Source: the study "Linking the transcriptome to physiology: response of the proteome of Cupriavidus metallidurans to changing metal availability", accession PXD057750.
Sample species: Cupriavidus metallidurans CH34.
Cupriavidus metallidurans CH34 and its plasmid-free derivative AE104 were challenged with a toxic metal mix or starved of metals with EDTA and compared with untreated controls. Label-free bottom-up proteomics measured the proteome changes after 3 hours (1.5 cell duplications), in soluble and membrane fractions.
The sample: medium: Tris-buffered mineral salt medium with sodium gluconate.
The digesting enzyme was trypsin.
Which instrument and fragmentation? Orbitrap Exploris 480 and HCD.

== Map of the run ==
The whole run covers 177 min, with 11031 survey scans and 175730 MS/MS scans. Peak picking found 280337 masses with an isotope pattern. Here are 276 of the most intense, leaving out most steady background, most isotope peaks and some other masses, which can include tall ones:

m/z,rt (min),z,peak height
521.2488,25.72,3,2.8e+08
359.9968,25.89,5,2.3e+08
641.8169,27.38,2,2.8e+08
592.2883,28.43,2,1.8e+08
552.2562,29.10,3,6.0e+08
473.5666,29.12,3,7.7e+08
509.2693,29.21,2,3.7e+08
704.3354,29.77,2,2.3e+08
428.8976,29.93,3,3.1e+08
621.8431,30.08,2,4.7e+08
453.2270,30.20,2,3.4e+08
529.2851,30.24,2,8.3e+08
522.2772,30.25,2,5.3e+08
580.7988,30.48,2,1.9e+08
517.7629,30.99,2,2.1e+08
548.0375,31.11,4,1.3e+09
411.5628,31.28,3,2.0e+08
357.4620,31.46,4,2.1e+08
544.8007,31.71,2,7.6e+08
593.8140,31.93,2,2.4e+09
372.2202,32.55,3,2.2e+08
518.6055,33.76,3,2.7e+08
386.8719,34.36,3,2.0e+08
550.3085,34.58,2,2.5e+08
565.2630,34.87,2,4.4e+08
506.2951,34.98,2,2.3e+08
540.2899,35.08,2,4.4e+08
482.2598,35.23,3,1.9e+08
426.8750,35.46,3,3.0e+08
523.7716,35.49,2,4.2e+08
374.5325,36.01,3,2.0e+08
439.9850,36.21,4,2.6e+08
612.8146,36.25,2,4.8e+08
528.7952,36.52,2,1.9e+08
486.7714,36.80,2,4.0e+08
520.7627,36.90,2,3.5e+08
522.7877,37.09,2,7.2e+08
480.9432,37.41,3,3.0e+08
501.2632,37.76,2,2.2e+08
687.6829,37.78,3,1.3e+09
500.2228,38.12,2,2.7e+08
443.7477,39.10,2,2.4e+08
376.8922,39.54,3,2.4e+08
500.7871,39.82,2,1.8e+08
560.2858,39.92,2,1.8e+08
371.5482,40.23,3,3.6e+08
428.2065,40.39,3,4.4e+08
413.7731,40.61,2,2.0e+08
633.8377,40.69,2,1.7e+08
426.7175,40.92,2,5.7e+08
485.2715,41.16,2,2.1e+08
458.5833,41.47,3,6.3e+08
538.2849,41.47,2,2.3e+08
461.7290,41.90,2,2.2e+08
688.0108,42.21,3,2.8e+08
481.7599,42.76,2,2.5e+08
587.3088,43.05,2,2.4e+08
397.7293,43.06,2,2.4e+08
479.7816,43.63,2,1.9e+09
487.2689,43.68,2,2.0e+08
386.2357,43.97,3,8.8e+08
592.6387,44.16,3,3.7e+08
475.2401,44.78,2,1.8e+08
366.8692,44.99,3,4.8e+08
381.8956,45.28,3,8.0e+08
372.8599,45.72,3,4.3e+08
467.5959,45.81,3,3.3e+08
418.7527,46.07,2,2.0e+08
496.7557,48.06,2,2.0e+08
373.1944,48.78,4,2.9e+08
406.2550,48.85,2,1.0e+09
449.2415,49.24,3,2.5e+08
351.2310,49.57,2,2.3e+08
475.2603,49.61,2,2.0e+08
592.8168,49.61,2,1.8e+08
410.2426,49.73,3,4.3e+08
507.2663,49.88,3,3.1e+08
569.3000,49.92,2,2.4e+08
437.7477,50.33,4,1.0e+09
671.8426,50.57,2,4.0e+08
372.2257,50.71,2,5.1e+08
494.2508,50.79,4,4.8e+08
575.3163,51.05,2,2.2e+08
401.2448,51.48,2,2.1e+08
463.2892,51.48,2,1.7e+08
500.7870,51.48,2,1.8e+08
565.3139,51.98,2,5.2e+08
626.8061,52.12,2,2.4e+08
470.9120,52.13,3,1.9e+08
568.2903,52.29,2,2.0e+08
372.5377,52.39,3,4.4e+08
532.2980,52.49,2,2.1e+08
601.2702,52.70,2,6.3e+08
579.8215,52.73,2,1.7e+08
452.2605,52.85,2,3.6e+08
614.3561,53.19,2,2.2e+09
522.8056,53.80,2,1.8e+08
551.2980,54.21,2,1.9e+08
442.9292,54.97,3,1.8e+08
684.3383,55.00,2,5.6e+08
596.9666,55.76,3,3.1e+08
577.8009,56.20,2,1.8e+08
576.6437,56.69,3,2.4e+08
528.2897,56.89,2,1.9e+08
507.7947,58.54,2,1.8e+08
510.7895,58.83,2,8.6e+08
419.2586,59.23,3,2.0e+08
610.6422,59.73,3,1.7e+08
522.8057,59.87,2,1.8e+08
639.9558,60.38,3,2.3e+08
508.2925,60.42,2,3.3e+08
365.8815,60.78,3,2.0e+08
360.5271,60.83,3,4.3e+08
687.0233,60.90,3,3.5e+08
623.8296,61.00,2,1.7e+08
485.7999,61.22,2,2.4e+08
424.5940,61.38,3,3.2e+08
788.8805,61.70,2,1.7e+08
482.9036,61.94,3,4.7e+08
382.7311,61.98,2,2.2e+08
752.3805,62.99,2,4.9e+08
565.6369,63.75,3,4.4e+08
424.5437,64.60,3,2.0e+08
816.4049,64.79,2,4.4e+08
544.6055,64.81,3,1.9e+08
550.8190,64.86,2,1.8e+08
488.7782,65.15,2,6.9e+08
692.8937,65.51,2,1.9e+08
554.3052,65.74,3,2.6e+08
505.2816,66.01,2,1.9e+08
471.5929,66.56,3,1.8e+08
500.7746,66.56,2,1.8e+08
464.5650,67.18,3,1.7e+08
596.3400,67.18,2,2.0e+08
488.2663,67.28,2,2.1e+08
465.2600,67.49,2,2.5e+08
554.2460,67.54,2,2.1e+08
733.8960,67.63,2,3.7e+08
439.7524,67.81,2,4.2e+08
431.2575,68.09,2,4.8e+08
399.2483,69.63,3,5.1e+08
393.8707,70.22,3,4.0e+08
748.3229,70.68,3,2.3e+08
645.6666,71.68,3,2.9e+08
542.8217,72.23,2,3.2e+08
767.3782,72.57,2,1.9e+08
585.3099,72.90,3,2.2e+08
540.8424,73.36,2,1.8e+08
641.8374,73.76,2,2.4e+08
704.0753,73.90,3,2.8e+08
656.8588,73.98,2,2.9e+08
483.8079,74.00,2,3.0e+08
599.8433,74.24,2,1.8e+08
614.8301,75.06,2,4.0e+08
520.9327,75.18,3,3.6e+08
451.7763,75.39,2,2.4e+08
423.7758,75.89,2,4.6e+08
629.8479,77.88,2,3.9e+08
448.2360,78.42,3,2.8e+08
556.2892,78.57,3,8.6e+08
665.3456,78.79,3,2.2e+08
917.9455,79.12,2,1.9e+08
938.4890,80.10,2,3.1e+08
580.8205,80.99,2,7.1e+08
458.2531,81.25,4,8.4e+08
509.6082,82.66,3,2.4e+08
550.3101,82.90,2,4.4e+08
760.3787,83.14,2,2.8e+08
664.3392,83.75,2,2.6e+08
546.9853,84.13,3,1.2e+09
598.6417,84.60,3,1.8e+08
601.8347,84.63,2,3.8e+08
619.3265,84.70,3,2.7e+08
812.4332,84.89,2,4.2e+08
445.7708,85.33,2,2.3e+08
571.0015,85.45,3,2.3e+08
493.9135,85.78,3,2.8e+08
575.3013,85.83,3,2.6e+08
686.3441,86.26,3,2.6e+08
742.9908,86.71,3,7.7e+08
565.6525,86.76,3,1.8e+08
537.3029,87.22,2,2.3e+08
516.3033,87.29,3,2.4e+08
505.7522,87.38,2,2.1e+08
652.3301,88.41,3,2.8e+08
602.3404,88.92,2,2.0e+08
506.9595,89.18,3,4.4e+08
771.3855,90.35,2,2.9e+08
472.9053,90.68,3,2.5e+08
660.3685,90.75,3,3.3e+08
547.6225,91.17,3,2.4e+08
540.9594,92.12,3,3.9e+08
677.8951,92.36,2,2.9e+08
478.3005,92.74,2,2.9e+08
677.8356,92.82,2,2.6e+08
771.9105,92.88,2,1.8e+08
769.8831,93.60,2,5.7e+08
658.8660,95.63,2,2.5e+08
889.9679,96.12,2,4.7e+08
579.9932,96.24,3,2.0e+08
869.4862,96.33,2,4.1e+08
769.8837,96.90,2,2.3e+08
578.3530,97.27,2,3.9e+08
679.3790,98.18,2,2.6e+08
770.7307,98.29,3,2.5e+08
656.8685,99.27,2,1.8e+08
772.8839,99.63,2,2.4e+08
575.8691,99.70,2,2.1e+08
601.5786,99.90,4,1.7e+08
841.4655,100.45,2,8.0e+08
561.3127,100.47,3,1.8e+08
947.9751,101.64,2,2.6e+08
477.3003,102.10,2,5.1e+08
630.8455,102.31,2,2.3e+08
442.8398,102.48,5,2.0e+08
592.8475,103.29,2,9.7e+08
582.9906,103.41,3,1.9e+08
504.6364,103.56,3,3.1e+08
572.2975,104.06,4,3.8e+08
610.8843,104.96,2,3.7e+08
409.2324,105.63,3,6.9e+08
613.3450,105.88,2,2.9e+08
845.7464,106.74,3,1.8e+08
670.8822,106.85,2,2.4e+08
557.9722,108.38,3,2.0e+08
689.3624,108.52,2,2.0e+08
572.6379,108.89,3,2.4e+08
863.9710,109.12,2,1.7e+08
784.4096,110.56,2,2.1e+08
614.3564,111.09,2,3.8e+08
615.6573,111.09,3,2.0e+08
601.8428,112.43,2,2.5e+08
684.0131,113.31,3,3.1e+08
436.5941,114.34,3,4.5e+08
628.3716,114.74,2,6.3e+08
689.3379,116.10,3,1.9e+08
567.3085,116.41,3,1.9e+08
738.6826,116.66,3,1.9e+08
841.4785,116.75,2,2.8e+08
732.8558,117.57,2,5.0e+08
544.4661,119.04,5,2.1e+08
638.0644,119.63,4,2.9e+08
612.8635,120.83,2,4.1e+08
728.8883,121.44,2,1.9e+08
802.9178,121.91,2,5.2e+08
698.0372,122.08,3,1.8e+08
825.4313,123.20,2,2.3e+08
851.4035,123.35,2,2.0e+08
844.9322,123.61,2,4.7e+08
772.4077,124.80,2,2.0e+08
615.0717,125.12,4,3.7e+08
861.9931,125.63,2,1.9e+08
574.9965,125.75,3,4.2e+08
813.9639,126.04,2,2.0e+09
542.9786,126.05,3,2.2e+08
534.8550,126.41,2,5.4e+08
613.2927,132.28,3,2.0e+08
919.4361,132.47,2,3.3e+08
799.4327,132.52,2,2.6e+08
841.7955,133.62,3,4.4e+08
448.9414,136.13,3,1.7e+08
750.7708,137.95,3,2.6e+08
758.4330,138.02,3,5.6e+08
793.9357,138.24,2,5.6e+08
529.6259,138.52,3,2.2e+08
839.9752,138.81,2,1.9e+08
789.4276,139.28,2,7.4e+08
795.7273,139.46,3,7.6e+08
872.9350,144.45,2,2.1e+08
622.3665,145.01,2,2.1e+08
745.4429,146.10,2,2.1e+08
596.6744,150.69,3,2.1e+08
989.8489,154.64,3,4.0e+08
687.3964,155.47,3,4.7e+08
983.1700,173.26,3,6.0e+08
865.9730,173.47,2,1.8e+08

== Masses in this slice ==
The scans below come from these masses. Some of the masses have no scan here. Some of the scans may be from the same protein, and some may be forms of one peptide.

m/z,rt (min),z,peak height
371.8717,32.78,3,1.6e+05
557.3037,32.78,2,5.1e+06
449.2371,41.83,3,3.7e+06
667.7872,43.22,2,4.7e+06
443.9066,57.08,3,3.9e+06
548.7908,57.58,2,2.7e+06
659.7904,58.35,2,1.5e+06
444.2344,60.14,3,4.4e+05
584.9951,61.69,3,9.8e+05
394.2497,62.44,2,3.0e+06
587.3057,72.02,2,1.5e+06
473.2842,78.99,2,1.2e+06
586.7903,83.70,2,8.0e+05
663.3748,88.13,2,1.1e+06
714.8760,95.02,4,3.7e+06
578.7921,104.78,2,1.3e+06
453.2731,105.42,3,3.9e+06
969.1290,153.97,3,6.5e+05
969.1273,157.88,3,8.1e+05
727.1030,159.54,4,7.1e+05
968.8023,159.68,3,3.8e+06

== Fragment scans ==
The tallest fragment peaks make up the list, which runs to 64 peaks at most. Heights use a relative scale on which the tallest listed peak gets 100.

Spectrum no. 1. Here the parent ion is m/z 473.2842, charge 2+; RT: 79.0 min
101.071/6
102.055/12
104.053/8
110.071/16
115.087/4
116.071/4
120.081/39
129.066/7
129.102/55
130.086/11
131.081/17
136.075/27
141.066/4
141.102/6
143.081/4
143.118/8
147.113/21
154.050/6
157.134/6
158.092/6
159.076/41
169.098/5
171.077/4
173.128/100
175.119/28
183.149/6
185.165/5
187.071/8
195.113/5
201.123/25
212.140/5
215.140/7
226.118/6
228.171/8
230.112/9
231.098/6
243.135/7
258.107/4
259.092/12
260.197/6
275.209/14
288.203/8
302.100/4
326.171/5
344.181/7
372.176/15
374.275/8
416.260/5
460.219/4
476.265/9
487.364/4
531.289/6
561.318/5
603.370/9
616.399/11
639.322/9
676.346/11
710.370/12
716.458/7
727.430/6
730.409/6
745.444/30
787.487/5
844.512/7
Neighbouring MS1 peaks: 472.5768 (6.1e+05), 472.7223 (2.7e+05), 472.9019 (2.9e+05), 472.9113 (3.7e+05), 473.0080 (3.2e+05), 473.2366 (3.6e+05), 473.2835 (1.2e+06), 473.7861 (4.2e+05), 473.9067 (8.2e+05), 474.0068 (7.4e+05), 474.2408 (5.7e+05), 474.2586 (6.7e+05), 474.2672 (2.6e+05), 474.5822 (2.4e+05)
Fragment matches: 147.113 [y_1], 260.197 [y_2], 603.370 [y_5], 716.458 [y_6], 787.487 [y_7], 844.512 [y_8], 159.076 [b_2], 230.112 [b_3], 129.102 [y_1-H2O], 130.086 [y_1-NH3], 141.066 [b_2-H2O], 131.081 [a_2], 102.055 [immonium E]
Plausible peptides:
- TGALTELLK: almost certain, 99%

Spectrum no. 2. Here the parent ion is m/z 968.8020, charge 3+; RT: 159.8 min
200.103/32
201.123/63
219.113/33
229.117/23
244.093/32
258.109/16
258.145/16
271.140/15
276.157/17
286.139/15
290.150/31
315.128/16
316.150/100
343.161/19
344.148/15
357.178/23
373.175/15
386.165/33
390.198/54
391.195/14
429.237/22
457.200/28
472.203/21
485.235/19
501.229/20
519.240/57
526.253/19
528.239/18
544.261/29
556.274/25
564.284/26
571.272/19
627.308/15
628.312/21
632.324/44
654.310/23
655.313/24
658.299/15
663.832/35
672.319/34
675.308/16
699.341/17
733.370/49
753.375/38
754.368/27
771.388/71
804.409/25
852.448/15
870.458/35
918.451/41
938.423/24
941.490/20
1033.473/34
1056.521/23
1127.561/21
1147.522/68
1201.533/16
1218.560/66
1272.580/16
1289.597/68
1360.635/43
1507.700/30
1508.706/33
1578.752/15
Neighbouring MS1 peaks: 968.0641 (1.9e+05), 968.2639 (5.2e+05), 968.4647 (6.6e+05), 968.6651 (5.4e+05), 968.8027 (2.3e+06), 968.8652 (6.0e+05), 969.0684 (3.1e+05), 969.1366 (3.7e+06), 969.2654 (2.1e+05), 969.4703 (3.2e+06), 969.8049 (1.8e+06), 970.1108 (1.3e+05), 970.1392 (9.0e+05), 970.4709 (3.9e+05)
Fragment matches: 276.157 [y_2], 390.198 [y_3], 519.240 [y_4], 632.324 [y_5], 733.370 [y_6], 804.409 [y_7], 918.451 [y_8], 1033.473 [y_9], 1147.522 [y_10], 1218.560 [y_11], 1289.597 [y_12], 1360.635 [y_13], 1507.700 [y_14], 1578.752 [y_15], 201.123 [b_2], 316.150 [b_3], 429.237 [b_4], 544.261 [b_5], 672.319 [b_6], 771.388 [b_7], 870.458 [b_8], 941.490 [b_9], 1056.521 [b_10], 1127.561 [b_11], 258.145 [y_2-H2O], 373.175 [y_3-NH3], 501.229 [y_4-H2O], 1201.533 [y_11-NH3], 1272.580 [y_12-NH3], 526.253 [b_5-H2O], 654.310 [b_6-H2O], 753.375 [b_7-H2O], 852.448 [b_8-H2O], 200.103 [int(AQ)], 219.113 [int(AF)], 229.117 [int(LD)], 244.093 [int(DQ)], 258.109 [int(ADA)], 271.140 [int(AQA)], 286.139 [int(VAD)], 290.150 [int(AAF)], 315.128 [int(DAQ)], 343.161 [int(DQV)], 344.148 [int(DLD)], 357.178 [int(LDQ)], 386.165 [int(ADAQ)], 472.203 [int(DLDQ)], 1508.706 [y_14 13C]
Plausible peptides:
- SLDLDQVVADAQAAFAAANDNATLENEK: almost certain, 99%

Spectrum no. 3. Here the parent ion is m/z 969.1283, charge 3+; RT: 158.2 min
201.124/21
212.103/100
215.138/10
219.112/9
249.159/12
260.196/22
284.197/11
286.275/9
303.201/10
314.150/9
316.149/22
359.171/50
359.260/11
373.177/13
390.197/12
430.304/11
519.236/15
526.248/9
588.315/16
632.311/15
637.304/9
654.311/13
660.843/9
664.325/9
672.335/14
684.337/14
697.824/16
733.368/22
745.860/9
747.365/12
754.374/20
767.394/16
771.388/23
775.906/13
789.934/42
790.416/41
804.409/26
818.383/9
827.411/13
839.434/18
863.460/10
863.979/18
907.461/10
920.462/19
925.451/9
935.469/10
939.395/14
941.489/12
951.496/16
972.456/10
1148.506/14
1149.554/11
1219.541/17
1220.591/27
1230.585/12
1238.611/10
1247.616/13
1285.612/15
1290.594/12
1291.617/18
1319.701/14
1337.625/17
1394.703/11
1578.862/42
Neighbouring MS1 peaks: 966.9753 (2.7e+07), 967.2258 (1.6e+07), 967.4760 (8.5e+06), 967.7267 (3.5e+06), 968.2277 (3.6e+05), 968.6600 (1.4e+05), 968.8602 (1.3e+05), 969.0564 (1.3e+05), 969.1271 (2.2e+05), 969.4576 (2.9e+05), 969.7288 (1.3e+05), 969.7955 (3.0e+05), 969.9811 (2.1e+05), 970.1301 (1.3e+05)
Fragment matches: 390.197 [y_3], 519.236 [y_4], 733.368 [y_6], 804.409 [y_7], 1148.506 [y_10], 1219.541 [y_11], 1290.594 [y_12], 201.124 [b_2], 316.149 [b_3], 771.388 [b_7], 941.489 [b_9], 373.177 [y_3-NH3], 526.248 [b_5-H2O], 654.311 [b_6-H2O]
Plausible peptides:
- SLDLDQVVADAQAAFAAAN[+0.9840]DNATLENEK: about even, 50%
- SLDLDQVVADAQAAFAAANDN[+0.9840]ATLENEK: about even, 40%

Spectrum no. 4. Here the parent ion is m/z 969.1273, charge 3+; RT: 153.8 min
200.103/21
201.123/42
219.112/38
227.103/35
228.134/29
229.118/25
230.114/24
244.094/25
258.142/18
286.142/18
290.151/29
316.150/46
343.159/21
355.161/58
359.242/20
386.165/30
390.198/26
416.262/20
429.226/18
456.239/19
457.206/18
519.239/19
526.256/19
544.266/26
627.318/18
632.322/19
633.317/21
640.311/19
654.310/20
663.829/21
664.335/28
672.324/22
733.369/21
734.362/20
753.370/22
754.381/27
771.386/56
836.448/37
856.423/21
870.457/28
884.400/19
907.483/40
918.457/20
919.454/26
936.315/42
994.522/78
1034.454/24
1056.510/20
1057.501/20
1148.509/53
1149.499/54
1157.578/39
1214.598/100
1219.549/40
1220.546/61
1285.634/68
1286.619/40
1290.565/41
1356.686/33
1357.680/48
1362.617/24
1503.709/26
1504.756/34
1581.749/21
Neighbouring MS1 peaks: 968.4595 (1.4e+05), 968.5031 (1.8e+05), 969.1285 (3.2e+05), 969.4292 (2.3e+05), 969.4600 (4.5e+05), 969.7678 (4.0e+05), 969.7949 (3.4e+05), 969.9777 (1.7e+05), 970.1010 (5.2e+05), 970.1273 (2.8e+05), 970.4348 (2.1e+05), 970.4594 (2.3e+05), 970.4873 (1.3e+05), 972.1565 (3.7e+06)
Against scan 2, the neutral mass is about 0.98 Da heavier. Shared peaks include that scan's b_7, b_8, b_10, y_3, y_4, y_5, y_6 and y_8. Shifted by that mass: that scan's y_10 to 1148.509, y_11 to 1219.549, y_12 to 1290.565.
Fragment matches: 390.198 [y_3], 519.239 [y_4], 632.322 [y_5], 733.369 [y_6], 918.457 [y_8], 1148.509 [y_10], 1219.549 [y_11], 1290.565 [y_12], 201.123 [b_2], 316.150 [b_3], 429.226 [b_4], 544.266 [b_5], 672.324 [b_6], 771.386 [b_7], 870.457 [b_8], 1056.510 [b_10], 258.142 [y_2-H2O], 1286.619 [y_25-H2O²⁺], 526.256 [b_5-H2O], 654.310 [b_6-H2O], 753.370 [b_7-H2O], 286.142 [int(VAD)], 290.151 [int(AAF)], 343.159 [int(DQV)], 386.165 [int(ADAQ)]
Plausible peptides:
- SLDLDQVVADAQAAFAAAN[+0.9840]DNATLENEK: about even, 60%
- SLDLDQVVADAQAAFAAANDN[+0.9840]ATLENEK: less likely, 25%
- something else: less likely, 15%

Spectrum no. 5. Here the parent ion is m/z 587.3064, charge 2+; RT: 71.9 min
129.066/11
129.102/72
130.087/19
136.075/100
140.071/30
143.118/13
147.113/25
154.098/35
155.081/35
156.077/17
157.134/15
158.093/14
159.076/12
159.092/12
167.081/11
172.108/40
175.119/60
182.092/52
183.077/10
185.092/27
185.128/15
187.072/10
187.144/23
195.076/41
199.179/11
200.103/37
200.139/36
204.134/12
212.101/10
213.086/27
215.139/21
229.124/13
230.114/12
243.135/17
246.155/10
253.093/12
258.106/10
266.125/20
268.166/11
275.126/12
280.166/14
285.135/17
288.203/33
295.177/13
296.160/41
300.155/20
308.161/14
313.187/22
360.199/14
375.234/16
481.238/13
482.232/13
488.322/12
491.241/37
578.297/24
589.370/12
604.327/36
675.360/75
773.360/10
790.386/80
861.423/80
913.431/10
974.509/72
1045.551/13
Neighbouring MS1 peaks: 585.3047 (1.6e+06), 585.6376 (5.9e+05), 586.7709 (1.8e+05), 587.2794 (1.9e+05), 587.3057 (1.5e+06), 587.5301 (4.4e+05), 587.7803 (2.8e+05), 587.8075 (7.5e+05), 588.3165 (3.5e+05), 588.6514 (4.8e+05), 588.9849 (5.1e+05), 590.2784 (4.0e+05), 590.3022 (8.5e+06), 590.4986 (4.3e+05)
Fragment matches: 175.119 [y_1], 246.155 [y_2], 360.199 [y_3], 491.241 [y_4], 604.327 [y_5], 675.360 [y_6], 790.386 [y_7], 861.423 [y_8], 974.509 [y_9], 1045.551 [y_10], 200.103 [b_2], 313.187 [b_3], 158.093 [y_1-NH3], 773.360 [y_7-NH3], 182.092 [b_2-H2O], 183.077 [b_2-NH3], 295.177 [b_3-H2O], 296.160 [b_3-NH3], 481.238 [b_5-H2O], 172.108 [a_2], 578.297 [precursor-H2O²⁺], 157.134 [int(AL-CO)], 159.076 [int(AD-CO)], 185.128 [int(AL)], 187.072 [int(AD)], 258.106 [int(ADA)], 300.155 [int(LAD)]
Plausible peptides:
- QALADALMNAR: almost certain, 99%

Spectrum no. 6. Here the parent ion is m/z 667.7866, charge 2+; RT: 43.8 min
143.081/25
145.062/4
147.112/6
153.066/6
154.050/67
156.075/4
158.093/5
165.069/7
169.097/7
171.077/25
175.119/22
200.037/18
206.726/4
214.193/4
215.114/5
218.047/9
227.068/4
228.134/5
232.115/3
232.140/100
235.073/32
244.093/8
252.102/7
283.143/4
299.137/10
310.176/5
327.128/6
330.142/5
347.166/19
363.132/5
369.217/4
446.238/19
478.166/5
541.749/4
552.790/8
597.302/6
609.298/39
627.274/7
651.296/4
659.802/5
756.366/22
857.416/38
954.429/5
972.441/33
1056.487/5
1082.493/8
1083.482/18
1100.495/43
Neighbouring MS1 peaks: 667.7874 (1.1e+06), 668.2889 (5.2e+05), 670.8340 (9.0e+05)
Fragment matches: 175.119 [y_1], 232.140 [y_2], 347.166 [y_3], 446.238 [y_4], 609.298 [y_5], 756.366 [y_6], 857.416 [y_7], 972.441 [y_8], 1100.495 [y_9], 235.073 [b_2], 363.132 [b_3], 158.093 [y_1-NH3], 215.114 [y_2-NH3], 330.142 [y_3-NH3], 954.429 [y_8-H2O], 1082.493 [y_9-H2O], 1083.482 [y_9-NH3], 541.749 [y_9-H2O²⁺], 171.077 [b_2-CH4SO], 244.093 [int(QD)]
Plausible peptides:
- SM[+15.9949]QDTFYVDGR: almost certain, 99%

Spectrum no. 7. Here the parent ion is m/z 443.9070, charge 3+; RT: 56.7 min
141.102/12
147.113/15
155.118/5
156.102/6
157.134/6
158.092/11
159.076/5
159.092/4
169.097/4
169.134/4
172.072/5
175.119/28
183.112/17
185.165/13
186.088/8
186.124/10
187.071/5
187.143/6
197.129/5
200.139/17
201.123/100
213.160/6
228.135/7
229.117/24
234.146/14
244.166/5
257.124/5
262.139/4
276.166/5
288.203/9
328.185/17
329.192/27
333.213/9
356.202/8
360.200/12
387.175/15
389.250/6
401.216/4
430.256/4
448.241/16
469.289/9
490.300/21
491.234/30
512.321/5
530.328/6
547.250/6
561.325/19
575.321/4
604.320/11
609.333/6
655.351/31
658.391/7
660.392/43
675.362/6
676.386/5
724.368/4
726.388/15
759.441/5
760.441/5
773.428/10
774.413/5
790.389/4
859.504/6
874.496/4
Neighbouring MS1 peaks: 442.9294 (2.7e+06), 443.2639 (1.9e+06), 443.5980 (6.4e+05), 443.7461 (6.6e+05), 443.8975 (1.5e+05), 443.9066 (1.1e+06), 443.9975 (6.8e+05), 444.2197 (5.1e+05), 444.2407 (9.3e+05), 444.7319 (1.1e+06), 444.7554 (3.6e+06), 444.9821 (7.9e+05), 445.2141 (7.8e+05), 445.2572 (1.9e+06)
Relative to scan 5, this peptide measures about 156.10 Da heavier. The peaks in common include scan 5's y_1, y_3, y_4, y_5, y_6 and y_7. Moved by the same mass: that scan's b_2 to 356.202 (b_3 here), b_3 to 469.289 (b_4 here).
Fragment matches: 175.119 [y_1], 360.200 [y_3], 491.234 [y_4], 604.320 [y_5], 675.362 [y_6], 790.389 [y_7], 356.202 [b_3], 469.289 [b_4], 655.351 [b_6], 328.185 [b_6²⁺], 726.388 [b_7], 158.092 [y_1-NH3]
Plausible peptides:
- RQALADALMNAR: almost certain, 99%
Likely also present: DIVIDVSK (2+), giving 147.113 [y_1], 229.117 [b_2], 234.146 [y_2], 333.213 [y_3], 448.241 [y_4], 561.325 [y_5], 660.392 [y_6]

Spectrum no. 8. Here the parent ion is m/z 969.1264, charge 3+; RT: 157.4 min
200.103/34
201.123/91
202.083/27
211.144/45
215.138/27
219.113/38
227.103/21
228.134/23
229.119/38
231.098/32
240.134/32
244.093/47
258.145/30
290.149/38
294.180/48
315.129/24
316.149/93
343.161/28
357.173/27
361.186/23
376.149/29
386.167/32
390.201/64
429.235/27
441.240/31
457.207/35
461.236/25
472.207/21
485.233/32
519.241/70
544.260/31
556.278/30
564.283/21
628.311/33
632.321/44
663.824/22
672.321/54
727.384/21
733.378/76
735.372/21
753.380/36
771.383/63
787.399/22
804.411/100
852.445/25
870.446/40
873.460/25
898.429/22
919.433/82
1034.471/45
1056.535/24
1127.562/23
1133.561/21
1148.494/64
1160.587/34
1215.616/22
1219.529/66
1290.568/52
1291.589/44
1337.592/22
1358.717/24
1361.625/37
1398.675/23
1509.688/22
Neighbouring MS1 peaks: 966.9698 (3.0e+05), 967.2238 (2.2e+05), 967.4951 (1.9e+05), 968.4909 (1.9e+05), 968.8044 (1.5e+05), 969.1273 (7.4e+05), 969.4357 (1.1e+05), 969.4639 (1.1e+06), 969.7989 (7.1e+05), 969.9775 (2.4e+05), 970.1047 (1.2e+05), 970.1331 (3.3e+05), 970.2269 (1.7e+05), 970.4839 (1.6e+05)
Against scan 2, the neutral mass is about 0.97 Da heavier. Recurring here: that scan's b_8, b_10, b_11, y_3, y_4, y_5, y_6 and y_7. Moved by the same mass: that scan's y_8 to 919.433, y_10 to 1148.494, y_11 to 1219.529, y_12 to 1290.568, y_13 to 1361.625.
Fragment matches: 390.201 [y_3], 519.241 [y_4], 632.321 [y_5], 733.378 [y_6], 804.411 [y_7], 919.433 [y_8], 1034.471 [y_9], 1148.494 [y_10], 1219.529 [y_11], 1290.568 [y_12], 1361.625 [y_13], 201.123 [b_2], 316.149 [b_3], 429.235 [b_4], 544.260 [b_5], 672.321 [b_6], 771.383 [b_7], 870.446 [b_8], 1056.535 [b_10], 1127.562 [b_11], 258.145 [y_2-H2O], 787.399 [y_7-NH3], 753.380 [b_7-H2O], 852.445 [b_8-H2O], 200.103 [int(AQ)], 215.138 [int(TL)], 219.113 [int(AF)], 228.134 [int(QV)], 229.119 [int(LD)], 244.093 [int(DQ)], 290.149 [int(AAF)], 315.129 [int(DAQ)], 343.161 [int(DQV)], 361.186 [int(AAFA)], 386.167 [int(ADAQ)], 472.207 [int(DLDQ)]
Plausible peptides:
- SLDLDQVVADAQAAFAAANDN[+0.9840]ATLENEK: almost certain, 99%

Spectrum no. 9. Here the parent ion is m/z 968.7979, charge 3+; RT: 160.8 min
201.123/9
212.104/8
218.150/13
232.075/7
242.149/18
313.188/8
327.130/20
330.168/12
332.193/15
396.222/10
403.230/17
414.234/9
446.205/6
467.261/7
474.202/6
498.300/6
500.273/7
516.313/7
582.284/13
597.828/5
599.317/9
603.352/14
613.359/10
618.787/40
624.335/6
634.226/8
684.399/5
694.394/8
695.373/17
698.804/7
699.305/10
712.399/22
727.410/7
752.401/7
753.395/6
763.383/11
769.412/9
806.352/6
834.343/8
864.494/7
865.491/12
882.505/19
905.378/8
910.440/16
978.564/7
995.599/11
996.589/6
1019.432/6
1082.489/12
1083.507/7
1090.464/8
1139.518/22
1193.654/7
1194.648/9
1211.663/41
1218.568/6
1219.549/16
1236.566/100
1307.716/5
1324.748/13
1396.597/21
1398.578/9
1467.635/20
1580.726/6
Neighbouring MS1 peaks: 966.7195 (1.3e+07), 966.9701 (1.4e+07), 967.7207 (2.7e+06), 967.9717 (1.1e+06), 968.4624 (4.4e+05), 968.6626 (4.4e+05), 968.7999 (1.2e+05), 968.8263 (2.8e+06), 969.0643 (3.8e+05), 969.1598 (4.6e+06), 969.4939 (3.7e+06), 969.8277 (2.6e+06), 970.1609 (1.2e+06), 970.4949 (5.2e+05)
Fragment matches: 1218.568 [y_11], 201.123 [b_2]
Plausible peptides:
- SLDLDQVVADAQAAFAAANDNATLENEK: about even, 60%
- RFGSKVQTYSPYAYDGATAM[+15.9949]MTAMIK: less likely, 5%
- something else: less likely, 35%

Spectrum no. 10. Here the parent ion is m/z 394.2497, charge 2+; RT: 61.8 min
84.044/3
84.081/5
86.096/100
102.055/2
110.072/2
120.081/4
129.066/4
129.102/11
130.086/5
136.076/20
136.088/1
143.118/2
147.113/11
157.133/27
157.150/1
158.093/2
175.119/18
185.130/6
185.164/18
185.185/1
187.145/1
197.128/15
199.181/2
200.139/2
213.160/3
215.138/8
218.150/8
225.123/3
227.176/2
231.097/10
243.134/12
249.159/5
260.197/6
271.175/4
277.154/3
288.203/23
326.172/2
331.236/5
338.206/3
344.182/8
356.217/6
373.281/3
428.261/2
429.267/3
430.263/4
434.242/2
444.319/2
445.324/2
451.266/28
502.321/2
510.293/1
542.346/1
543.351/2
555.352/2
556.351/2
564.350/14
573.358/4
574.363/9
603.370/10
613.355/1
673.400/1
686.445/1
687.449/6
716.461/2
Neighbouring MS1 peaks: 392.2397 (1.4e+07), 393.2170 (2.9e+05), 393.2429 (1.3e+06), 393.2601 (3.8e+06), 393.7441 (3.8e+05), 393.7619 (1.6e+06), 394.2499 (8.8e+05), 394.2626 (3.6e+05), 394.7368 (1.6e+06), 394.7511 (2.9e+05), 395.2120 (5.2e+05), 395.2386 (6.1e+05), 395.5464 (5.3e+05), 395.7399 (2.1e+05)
Against scan 1, this peptide measures about 158.07 Da lighter. Recurring here: scan 1's y_1, y_2, y_5 and y_6.
Fragment matches: 147.113 [y_1], 260.197 [y_2], 373.281 [y_3], 502.321 [y_4], 603.370 [y_5], 716.461 [y_6], 185.130 [b_2], 129.102 [y_1-H2O], 130.086 [y_1-NH3], 510.293 [b_5-H2O], 157.133 [a_2], 326.172 [int(LTE-H2O)], 338.206 [int(ELL-H2O)], 344.182 [int(LTE)], 356.217 [int(ELL)], 84.044 [immonium E-H2O], 84.081 [immonium K-NH3], 86.096 [immonium L/I], 102.055 [immonium E]
Plausible peptides:
- ALTELLK: almost certain, 99%

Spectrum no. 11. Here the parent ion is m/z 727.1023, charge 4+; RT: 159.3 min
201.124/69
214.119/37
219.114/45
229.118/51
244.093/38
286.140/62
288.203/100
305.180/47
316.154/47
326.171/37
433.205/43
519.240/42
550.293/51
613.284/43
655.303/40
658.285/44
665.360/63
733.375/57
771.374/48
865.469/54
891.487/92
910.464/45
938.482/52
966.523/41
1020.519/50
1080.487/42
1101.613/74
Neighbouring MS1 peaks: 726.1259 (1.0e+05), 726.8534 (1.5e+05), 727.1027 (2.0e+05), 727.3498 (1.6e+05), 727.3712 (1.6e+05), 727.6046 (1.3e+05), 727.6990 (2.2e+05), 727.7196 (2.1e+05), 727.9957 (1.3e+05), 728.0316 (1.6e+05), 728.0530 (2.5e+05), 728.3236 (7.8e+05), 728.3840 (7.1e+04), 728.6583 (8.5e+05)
Fragment matches: 519.240 [y_4], 733.375 [y_6], 201.124 [b_2], 316.154 [b_3], 771.374 [b_7], 655.303 [b_6-NH3], 214.119 [int(AAA)], 286.140 [int(VAD)]
Plausible peptides:
- SLDLDQVVADAQAAFAAANDNATLENEK as its M+1 isotope: about even, 60%
- something else: about even, 40%

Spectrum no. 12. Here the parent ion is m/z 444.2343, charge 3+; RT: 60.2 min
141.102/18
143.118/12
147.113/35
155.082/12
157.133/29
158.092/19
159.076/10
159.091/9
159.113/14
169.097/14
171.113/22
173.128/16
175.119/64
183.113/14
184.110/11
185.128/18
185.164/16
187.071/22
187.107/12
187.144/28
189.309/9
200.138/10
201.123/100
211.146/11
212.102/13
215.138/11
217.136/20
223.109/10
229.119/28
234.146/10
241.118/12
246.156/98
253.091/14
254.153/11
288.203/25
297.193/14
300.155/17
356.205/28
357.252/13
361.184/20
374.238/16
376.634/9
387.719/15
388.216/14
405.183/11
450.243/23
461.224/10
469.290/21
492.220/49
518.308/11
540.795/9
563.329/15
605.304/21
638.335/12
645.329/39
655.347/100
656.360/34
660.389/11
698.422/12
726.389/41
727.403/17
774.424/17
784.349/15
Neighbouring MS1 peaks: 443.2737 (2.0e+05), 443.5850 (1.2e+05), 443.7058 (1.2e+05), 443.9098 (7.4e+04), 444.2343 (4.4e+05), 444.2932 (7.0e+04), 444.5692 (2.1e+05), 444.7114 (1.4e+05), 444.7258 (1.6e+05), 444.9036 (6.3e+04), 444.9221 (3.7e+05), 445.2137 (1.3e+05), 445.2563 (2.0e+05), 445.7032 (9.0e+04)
Against scan 7, this peptide measures about 0.98 Da heavier. The peaks in common include that scan's b_3, b_4, b_6, b_7 and y_1. Shifted by that mass: that scan's y_3 to 361.184, y_4 to 492.220, y_5 to 605.304.
Fragment matches: 175.119 [y_1], 246.156 [y_2], 361.184 [y_3], 492.220 [y_4], 605.304 [y_5], 356.205 [b_3], 469.290 [b_4], 655.347 [b_6], 726.389 [b_7], 158.092 [y_1-NH3], 638.335 [b_6-NH3], 300.155 [int(LAD)]
Plausible peptides:
- RQALADALMN[+0.9840]AR: almost certain, 99%

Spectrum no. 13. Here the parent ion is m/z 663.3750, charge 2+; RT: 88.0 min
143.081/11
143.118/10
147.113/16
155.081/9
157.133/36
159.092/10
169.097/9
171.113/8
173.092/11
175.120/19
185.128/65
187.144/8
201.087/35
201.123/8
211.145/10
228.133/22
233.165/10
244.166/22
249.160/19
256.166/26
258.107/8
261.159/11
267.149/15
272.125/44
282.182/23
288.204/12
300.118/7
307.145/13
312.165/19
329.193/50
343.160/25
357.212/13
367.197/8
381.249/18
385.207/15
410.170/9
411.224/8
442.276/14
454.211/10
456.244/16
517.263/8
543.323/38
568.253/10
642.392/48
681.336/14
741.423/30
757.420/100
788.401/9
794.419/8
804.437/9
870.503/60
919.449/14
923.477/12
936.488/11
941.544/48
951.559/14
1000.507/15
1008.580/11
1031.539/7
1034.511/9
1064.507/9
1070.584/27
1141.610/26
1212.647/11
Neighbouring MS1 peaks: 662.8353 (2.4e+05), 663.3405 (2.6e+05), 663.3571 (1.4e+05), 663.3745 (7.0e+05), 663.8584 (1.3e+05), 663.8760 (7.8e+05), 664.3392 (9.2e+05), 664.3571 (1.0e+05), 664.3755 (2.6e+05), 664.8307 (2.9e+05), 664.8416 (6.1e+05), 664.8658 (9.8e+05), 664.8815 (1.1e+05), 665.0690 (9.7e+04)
Fragment matches: 175.120 [y_1], 329.193 [y_3], 442.276 [y_4], 543.323 [y_5], 642.392 [y_6], 757.420 [y_7], 870.503 [y_8], 941.544 [y_9], 1070.584 [y_10], 1141.610 [y_11], 1212.647 [y_12], 185.128 [b_2], 256.166 [b_3], 385.207 [b_4], 456.244 [b_5], 312.165 [y_3-NH3], 367.197 [b_4-H2O], 157.133 [a_2], 357.212 [a_4], 143.081 [int(AA)], 155.081 [int(PG)], 173.092 [int(AE-CO)], 201.087 [int(AE)], 201.123 [int(VT)], 211.145 [int(LP)], 272.125 [int(AAE)], 343.160 [int(AAEA)]
Plausible peptides:
- LAAEAIDVTLPGR: almost certain, 99%
Likely also present: IYQEIINFC[+57.0215]K (2+), giving 147.113 [y_1], 307.145 [y_2], 454.211 [y_3], 568.253 [y_4], 681.336 [y_5], 794.419 [y_6]

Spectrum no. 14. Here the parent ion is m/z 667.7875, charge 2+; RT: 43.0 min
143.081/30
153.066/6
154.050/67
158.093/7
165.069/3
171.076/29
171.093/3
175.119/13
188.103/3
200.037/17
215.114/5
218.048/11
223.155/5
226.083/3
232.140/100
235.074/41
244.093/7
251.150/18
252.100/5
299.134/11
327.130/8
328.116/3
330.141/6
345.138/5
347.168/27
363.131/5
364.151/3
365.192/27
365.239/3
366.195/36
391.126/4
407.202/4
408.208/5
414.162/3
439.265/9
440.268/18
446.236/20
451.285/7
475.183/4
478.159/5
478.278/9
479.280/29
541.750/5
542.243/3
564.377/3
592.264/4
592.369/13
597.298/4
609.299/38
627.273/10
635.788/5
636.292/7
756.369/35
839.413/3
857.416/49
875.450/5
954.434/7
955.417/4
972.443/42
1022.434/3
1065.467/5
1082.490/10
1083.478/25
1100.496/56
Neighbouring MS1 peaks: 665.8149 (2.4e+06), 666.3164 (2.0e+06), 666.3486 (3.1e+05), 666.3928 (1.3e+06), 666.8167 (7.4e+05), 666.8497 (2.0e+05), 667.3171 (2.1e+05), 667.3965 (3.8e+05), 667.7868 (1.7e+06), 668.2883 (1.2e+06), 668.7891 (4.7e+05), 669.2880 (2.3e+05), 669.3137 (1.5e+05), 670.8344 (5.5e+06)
Same precursor as scan 6. Recurring here: that scan's y_2, y_3, y_4, y_5, y_6, y_7, y_8 and y_9.
Fragment matches: 175.119 [y_1], 232.140 [y_2], 347.168 [y_3], 446.236 [y_4], 609.299 [y_5], 756.369 [y_6], 857.416 [y_7], 972.443 [y_8], 1100.496 [y_9], 235.074 [b_2], 363.131 [b_3], 478.159 [b_4], 158.093 [y_1-NH3], 215.114 [y_2-NH3], 330.141 [y_3-NH3], 839.413 [y_7-H2O], 954.434 [y_8-H2O], 955.417 [y_8-NH3], 1082.490 [y_9-H2O], 1083.478 [y_9-NH3], 541.750 [y_9-H2O²⁺], 542.243 [y_9-NH3²⁺], 171.076 [b_2-CH4SO], 299.134 [b_3-CH4SO], 414.162 [b_4-CH4SO], 635.788 [precursor-CH4SO²⁺], 244.093 [int(QD)], 327.130 [int(QDT-H2O)], 345.138 [int(QDT)], 364.151 [int(DTF)], 391.126 [int(M[+15.9949]QD)], 636.292 [precursor-CH4SO²⁺ 13C]
Plausible peptides:
- SM[+15.9949]QDTFYVDGR: almost certain, 99%

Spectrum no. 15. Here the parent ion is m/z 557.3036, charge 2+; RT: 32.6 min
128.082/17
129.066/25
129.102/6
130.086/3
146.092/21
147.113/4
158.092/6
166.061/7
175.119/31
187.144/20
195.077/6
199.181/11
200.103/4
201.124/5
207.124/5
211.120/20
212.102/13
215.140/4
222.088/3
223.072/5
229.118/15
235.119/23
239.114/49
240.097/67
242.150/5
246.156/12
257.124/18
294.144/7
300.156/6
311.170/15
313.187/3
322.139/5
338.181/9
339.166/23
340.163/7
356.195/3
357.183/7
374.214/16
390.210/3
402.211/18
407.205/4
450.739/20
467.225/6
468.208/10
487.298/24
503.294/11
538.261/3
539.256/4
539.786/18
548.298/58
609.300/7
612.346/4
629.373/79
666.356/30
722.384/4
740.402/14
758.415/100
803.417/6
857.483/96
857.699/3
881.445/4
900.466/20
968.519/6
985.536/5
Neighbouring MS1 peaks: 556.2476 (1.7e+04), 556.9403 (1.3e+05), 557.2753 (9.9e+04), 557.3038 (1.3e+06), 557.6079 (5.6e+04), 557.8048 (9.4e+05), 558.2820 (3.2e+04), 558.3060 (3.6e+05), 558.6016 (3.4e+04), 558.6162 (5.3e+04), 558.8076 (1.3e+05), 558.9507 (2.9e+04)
Fragment matches: 175.119 [y_1], 246.156 [y_2], 374.214 [y_3], 487.298 [y_4], 629.373 [y_6], 758.415 [y_7], 857.483 [y_8], 985.536 [y_9], 257.124 [b_2], 356.195 [b_3], 158.092 [y_1-NH3], 612.346 [y_6-NH3], 968.519 [y_9-NH3], 239.114 [b_2-H2O], 240.097 [b_2-NH3], 338.181 [b_3-H2O], 339.166 [b_3-NH3], 467.225 [b_4-H2O], 468.208 [b_4-NH3], 538.261 [b_5-H2O], 609.300 [b_6-H2O], 722.384 [b_7-H2O], 548.298 [precursor-H2O²⁺], 200.103 [int(QA)], 201.124 [int(VE-CO)], 229.118 [int(VE)], 242.150 [int(LQ)], 300.156 [int(VEA)], 313.187 [int(ALQ)]
Plausible peptides:
- QQVEAALQAR: almost certain, 99%

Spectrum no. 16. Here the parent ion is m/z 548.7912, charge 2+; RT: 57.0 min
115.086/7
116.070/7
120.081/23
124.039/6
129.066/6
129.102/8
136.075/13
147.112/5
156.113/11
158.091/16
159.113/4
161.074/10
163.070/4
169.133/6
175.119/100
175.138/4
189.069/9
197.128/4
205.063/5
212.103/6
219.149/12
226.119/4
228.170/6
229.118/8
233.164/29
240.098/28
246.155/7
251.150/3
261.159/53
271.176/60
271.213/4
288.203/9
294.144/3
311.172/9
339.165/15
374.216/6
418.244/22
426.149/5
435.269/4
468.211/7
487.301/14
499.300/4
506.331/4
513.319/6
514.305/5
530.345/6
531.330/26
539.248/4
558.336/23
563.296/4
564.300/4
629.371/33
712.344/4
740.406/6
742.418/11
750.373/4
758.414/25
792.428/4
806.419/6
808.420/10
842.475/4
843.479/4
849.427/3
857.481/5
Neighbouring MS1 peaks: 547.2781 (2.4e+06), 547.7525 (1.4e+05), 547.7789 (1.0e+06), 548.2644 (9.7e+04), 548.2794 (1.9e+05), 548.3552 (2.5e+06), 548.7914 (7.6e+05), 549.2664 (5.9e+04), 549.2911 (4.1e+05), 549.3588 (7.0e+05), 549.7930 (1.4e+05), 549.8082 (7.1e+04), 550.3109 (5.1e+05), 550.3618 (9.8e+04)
Relative to scan 15, this peptide measures about 17.02 Da lighter. The peaks in common include that scan's y_1, y_2, y_3, y_4, y_6, y_7 and y_8. Moved by the same mass: that scan's b_2 to 240.098, b_3 to 339.165.
Fragment matches: 175.119 [y_1], 246.155 [y_2], 374.216 [y_3], 487.301 [y_4], 558.336 [y_5], 629.371 [y_6], 758.414 [y_7], 857.481 [y_8], 240.098 [b_2], 339.165 [b_3], 468.211 [b_4], 539.248 [b_5], 158.091 [y_1-NH3], 740.406 [y_7-H2O], 212.103 [a_2], 311.172 [a_3]
Plausible peptides:
- [-17.0265]-QQVEAALQAR: almost certain, 99%

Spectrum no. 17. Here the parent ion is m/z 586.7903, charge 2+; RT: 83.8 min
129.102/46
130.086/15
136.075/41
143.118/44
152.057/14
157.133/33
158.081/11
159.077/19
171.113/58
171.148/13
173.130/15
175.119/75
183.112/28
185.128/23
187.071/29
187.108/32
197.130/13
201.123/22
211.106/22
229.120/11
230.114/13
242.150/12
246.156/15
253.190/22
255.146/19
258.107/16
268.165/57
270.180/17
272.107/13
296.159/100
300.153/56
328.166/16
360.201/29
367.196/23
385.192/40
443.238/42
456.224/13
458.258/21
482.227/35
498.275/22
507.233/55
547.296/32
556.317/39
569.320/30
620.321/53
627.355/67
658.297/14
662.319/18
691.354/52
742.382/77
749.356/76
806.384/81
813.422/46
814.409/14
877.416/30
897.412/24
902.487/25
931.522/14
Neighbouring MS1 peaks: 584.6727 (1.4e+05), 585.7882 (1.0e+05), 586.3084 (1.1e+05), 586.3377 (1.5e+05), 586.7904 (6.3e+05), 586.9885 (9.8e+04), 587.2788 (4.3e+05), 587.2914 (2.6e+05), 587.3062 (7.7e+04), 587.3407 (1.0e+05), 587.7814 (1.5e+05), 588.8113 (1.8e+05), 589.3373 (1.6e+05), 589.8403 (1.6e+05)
Compared with scan 5, this peptide measures about 1.03 Da lighter. Shared peaks include scan 5's y_1, y_2 and y_3.
Fragment matches: 175.119 [y_1], 246.156 [y_2], 360.201 [y_3], 507.233 [y_4], 620.321 [y_5], 691.354 [y_6], 806.384 [y_7], 877.416 [y_8], 296.159 [b_3], 367.196 [b_4], 482.227 [b_5], 443.238 [y_4-CH4SO], 556.317 [y_5-CH4SO], 627.355 [y_6-CH4SO], 742.382 [y_7-CH4SO], 813.422 [y_8-CH4SO], 268.165 [a_3], 258.107 [int(ADA)], 300.153 [int(LAD)]
Plausible peptides:
- [-17.0265]-QALADALM[+15.9949]NAR: almost certain, 99%

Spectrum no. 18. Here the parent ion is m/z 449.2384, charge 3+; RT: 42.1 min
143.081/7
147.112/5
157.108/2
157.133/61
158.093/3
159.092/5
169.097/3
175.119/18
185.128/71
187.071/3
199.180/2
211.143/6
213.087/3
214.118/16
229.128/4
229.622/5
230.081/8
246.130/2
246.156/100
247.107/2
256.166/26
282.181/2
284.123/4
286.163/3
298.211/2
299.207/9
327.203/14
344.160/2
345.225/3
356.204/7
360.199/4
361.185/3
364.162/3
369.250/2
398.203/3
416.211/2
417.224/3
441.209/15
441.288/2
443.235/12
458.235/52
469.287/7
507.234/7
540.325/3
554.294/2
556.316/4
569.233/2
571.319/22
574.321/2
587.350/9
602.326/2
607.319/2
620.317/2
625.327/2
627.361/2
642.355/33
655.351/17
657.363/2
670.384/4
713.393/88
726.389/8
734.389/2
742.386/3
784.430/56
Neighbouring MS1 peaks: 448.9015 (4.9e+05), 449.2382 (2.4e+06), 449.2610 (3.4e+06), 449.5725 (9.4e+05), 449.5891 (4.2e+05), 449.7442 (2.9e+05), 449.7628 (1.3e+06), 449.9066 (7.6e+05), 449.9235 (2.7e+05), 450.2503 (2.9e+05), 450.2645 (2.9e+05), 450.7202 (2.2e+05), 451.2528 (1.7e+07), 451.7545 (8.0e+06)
Relative to scan 7, this peptide measures about 15.99 Da heavier. Shared peaks include scan 7's b_3, b_4, b_6, b_7, y_1 and y_3. Moved by the same mass: that scan's y_4 to 507.234, y_5 to 620.317.
Fragment matches: 175.119 [y_1], 246.156 [y_2], 360.199 [y_3], 507.234 [y_4], 620.317 [y_5], 356.204 [b_3], 469.287 [b_4], 540.325 [b_5], 655.351 [b_6], 726.389 [b_7], 157.108 [y_1-H2O], 158.093 [y_1-NH3], 229.128 [y_2-NH3], 556.316 [y_5-CH4SO], 742.386 [y_7-CH4SO], 443.235 [precursor-H2O³⁺], 256.166 [int(ALA)]
Plausible peptides:
- RQALADALM[+15.9949]NAR: almost certain, 99%

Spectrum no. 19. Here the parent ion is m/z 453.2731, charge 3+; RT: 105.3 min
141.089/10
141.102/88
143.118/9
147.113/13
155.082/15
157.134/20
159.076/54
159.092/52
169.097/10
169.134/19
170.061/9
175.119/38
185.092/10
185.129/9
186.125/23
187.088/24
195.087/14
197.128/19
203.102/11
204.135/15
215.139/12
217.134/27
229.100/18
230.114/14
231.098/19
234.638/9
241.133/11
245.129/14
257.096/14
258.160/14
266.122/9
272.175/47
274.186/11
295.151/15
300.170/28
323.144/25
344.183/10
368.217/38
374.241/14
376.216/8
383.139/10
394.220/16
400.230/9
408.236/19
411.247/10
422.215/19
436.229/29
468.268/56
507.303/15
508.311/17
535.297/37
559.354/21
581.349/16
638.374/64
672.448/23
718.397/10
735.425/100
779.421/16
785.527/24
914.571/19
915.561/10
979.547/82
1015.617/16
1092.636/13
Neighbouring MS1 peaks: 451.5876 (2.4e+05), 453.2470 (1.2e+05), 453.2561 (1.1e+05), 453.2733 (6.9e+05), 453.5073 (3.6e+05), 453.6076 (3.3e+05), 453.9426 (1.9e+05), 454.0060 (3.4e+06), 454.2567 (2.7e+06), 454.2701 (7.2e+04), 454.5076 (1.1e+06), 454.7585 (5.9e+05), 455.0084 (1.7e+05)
Relative to scan 1, this peptide measures about 412.24 Da heavier. Shared peaks include scan 1's b_2, b_3 and y_1. Shifted by that mass: that scan's y_2 to 672.448 (y_6 here), y_5 to 1015.617 (y_9 here).
Fragment matches: 147.113 [y_1], 204.135 [y_2], 374.241 [y_4], 559.354 [y_5], 672.448 [y_6], 785.527 [y_7], 914.571 [y_8], 1015.617 [y_9], 508.311 [y_9²⁺], 159.076 [b_2], 230.114 [b_3], 186.125 [y_2-H2O]
Plausible peptides:
- TGALTELLK[+57.0215]GLGK: more likely than not, 75%
- something else: less likely, 25%

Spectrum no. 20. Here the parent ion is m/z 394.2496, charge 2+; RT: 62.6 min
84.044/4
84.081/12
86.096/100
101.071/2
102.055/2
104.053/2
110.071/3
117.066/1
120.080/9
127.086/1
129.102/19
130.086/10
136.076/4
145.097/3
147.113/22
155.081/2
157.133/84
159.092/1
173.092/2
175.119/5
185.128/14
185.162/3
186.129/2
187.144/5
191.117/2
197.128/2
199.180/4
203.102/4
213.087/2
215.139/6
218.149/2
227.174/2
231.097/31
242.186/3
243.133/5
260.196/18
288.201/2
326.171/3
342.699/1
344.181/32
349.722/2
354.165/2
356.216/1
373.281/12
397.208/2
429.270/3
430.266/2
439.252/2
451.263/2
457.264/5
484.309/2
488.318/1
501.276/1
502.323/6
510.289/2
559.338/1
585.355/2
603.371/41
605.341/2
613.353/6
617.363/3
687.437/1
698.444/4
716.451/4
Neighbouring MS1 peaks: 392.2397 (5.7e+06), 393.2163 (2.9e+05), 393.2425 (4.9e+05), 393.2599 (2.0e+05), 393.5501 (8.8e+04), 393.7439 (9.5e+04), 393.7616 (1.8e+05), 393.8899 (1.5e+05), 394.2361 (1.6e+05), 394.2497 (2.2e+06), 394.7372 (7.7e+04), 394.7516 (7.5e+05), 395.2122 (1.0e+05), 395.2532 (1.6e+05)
The same precursor as scan 10. Recurring here: that scan's b_2, y_1, y_2, y_3, y_4, y_5 and y_6.
Fragment matches: 147.113 [y_1], 260.196 [y_2], 373.281 [y_3], 502.323 [y_4], 603.371 [y_5], 716.451 [y_6], 185.128 [b_2], 129.102 [y_1-H2O], 130.086 [y_1-NH3], 242.186 [y_2-H2O], 484.309 [y_4-H2O], 585.355 [y_5-H2O], 698.444 [y_6-H2O], 349.722 [y_6-H2O²⁺], 397.208 [b_4-H2O], 510.289 [b_5-H2O], 157.133 [a_2], 187.144 [int(LT-CO)], 197.128 [int(LT-H2O)], 199.180 [int(LL-CO)], 203.102 [int(TE-CO)], 213.087 [int(TE-H2O)], 215.139 [int(LT)], 227.174 [int(LL)], 231.097 [int(TE)], 243.133 [int(EL)], 326.171 [int(LTE-H2O)], 344.181 [int(LTE)], 356.216 [int(ELL)], 457.264 [int(LTEL)], 84.044 [immonium E-H2O], 84.081 [immonium K-NH3], 86.096 [immonium L/I], 102.055 [immonium E]
Plausible peptides:
- ALTELLK: almost certain, 99%

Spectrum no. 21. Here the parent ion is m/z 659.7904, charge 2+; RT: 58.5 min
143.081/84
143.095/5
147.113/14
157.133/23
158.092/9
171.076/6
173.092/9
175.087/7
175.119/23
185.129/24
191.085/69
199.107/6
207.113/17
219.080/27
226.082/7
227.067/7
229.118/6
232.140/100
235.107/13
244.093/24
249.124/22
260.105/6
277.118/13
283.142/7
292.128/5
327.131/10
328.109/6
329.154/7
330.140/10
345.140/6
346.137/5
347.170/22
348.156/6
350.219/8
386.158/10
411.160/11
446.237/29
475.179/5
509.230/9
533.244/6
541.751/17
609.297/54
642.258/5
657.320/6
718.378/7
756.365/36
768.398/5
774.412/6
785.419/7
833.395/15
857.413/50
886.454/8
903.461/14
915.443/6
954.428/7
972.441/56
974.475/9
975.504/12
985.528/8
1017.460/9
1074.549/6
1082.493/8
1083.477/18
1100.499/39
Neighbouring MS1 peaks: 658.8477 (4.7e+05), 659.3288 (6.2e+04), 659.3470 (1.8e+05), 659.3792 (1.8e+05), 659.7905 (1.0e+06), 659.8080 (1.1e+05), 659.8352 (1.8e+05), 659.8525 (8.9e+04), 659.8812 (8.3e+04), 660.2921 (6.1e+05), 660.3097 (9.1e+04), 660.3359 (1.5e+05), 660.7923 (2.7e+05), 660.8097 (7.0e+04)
Against scan 6, this peptide measures about 15.99 Da lighter. Shared peaks include scan 6's y_2, y_3, y_4, y_5, y_6, y_7, y_8 and y_9. Shifted by that mass: that scan's b_2 to 219.080.
Fragment matches: 175.119 [y_1], 232.140 [y_2], 347.170 [y_3], 446.237 [y_4], 609.297 [y_5], 756.365 [y_6], 857.413 [y_7], 972.441 [y_8], 1100.499 [y_9], 219.080 [b_2], 158.092 [y_1-NH3], 329.154 [y_3-H2O], 330.140 [y_3-NH3], 954.428 [y_8-H2O], 1082.493 [y_9-H2O], 1083.477 [y_9-NH3], 541.751 [y_9-H2O²⁺], 191.085 [a_2], 244.093 [int(QD)], 249.124 [int(TF)], 260.105 [int(MQ)], 327.131 [int(QDT-H2O)], 345.140 [int(QDT)]
Plausible peptides:
- SMQDTFYVDGR: almost certain, 99%

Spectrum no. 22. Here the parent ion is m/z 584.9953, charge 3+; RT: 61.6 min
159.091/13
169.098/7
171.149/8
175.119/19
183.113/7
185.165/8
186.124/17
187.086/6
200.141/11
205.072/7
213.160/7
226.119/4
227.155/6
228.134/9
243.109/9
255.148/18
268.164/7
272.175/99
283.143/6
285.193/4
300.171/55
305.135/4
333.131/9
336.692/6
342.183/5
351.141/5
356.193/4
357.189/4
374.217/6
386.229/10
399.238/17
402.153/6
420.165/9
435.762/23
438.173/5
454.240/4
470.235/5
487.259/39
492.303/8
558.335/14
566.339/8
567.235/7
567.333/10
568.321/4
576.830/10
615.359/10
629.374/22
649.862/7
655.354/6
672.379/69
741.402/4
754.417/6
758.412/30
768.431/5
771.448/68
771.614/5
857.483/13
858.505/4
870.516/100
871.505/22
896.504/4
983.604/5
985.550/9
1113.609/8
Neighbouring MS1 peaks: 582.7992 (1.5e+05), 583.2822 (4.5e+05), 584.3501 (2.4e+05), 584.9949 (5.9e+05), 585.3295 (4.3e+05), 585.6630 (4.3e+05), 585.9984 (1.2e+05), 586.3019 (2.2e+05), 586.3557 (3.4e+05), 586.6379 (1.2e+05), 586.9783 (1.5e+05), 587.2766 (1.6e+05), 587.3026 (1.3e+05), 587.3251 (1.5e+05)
Relative to scan 15, this peptide measures about 639.37 Da heavier. The peaks in common include scan 15's y_1, y_3, y_6, y_7, y_8 and y_9. Moved by the same mass: that scan's b_2 to 896.504 (b_7 here).
Fragment matches: 175.119 [y_1], 374.217 [y_3], 558.335 [y_5], 629.374 [y_6], 758.412 [y_7], 857.483 [y_8], 985.550 [y_9], 1113.609 [y_10], 649.862 [y_11²⁺], 228.134 [b_2], 356.193 [b_3], 768.431 [b_6], 896.504 [b_7], 754.417 [b_13²⁺], 357.189 [y_3-NH3], 200.141 [a_2]
Plausible peptides:
- INQVK[+57.0215]QQVEAALQAR: highly likely, 90%

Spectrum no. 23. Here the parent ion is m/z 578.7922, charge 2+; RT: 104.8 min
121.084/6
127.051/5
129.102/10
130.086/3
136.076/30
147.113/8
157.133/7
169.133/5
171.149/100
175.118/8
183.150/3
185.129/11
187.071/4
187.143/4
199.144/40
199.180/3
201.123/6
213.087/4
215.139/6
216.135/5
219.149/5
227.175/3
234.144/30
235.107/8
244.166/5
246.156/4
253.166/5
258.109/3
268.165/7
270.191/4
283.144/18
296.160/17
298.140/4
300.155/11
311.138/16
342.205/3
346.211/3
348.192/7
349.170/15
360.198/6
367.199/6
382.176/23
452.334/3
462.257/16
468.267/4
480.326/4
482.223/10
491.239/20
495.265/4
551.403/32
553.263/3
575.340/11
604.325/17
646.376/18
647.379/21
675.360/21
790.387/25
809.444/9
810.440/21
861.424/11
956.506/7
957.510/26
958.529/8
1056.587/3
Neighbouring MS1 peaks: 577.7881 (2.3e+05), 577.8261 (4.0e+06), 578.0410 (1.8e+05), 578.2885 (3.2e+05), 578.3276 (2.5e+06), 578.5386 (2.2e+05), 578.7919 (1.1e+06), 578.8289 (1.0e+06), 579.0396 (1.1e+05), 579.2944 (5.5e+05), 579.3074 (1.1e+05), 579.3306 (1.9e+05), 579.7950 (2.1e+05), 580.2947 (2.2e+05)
Compared with scan 17, the neutral mass is about 16.00 Da lighter. Shared peaks include that scan's b_3, b_4, b_5, y_1, y_2 and y_3. Moved by the same mass: that scan's y_4 to 491.239, y_5 to 604.325, y_6 to 675.360, y_7 to 790.387, y_8 to 861.424.
Fragment matches: 175.118 [y_1], 246.156 [y_2], 360.198 [y_3], 491.239 [y_4], 604.325 [y_5], 675.360 [y_6], 790.387 [y_7], 861.424 [y_8], 296.160 [b_3], 367.199 [b_4], 482.223 [b_5], 553.263 [b_6], 956.506 [y_9-H2O], 268.165 [a_3], 258.109 [int(ADA)], 300.155 [int(LAD)]
Plausible peptides:
- [-17.0265]-QALADALMNAR: almost certain, 99%
Likely also present: VVFYALLDSK (2+), giving 147.113 [y_1], 199.144 [b_2], 234.144 [y_2], 346.211 [b_3], 349.170 [y_3], 462.257 [y_4], 575.340 [y_5], 646.376 [y_6], 809.444 [y_7]

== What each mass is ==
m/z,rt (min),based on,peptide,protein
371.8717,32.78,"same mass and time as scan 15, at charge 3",QQVEAALQAR,pheS
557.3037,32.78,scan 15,QQVEAALQAR,pheS
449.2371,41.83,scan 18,RQALADALM[+15.9949]NAR,pheS
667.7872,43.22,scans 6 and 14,SM[+15.9949]QDTFYVDGR,pheS
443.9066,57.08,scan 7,RQALADALMNAR,pheS
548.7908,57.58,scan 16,[-17.0265]-QQVEAALQAR,pheS
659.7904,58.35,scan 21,SMQDTFYVDGR,pheS
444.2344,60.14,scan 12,RQALADALMN[+0.9840]AR,pheS
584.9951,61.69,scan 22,INQVK[+57.0215]QQVEAALQAR,pheS
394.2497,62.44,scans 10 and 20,ALTELLK,pheS
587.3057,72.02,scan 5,QALADALMNAR,pheS
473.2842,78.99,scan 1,TGALTELLK,pheS
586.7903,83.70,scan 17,[-17.0265]-QALADALM[+15.9949]NAR,pheS
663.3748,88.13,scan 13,LAAEAIDVTLPGR,pheS
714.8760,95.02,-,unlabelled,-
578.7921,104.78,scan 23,[-17.0265]-QALADALMNAR,pheS
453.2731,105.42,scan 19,TGALTELLK[+57.0215]GLGK (uncertain),"pheS, if the peptide is right"
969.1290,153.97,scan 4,SLDLDQVVADAQAAFAAAN[+0.9840]DNATLENEK (site uncertain),pheS
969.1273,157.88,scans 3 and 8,SLDLDQVVADAQAAFAAANDN[+0.9840]ATLENEK,pheS
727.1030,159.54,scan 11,SLDLDQVVADAQAAFAAANDNATLENEK as its M+1 isotope (uncertain),"pheS, if the peptide is right"
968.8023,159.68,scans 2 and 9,SLDLDQVVADAQAAFAAANDNATLENEK,pheS

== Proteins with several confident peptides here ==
- Scans 1, 2, 3, 4, 5, 6, 7, 8, 10, 12, 13, 14, 15, 16, 17, 18, 20, 21, 22 and 23: 9 peptides of Phenylalanine--tRNA ligase alpha subunit (pheS, Q1LP76). These scans cover residues 2-29, 36-44, 61-100 and 154-164 of its 343 residues. Scans 9, 11 and 19 may belong here too.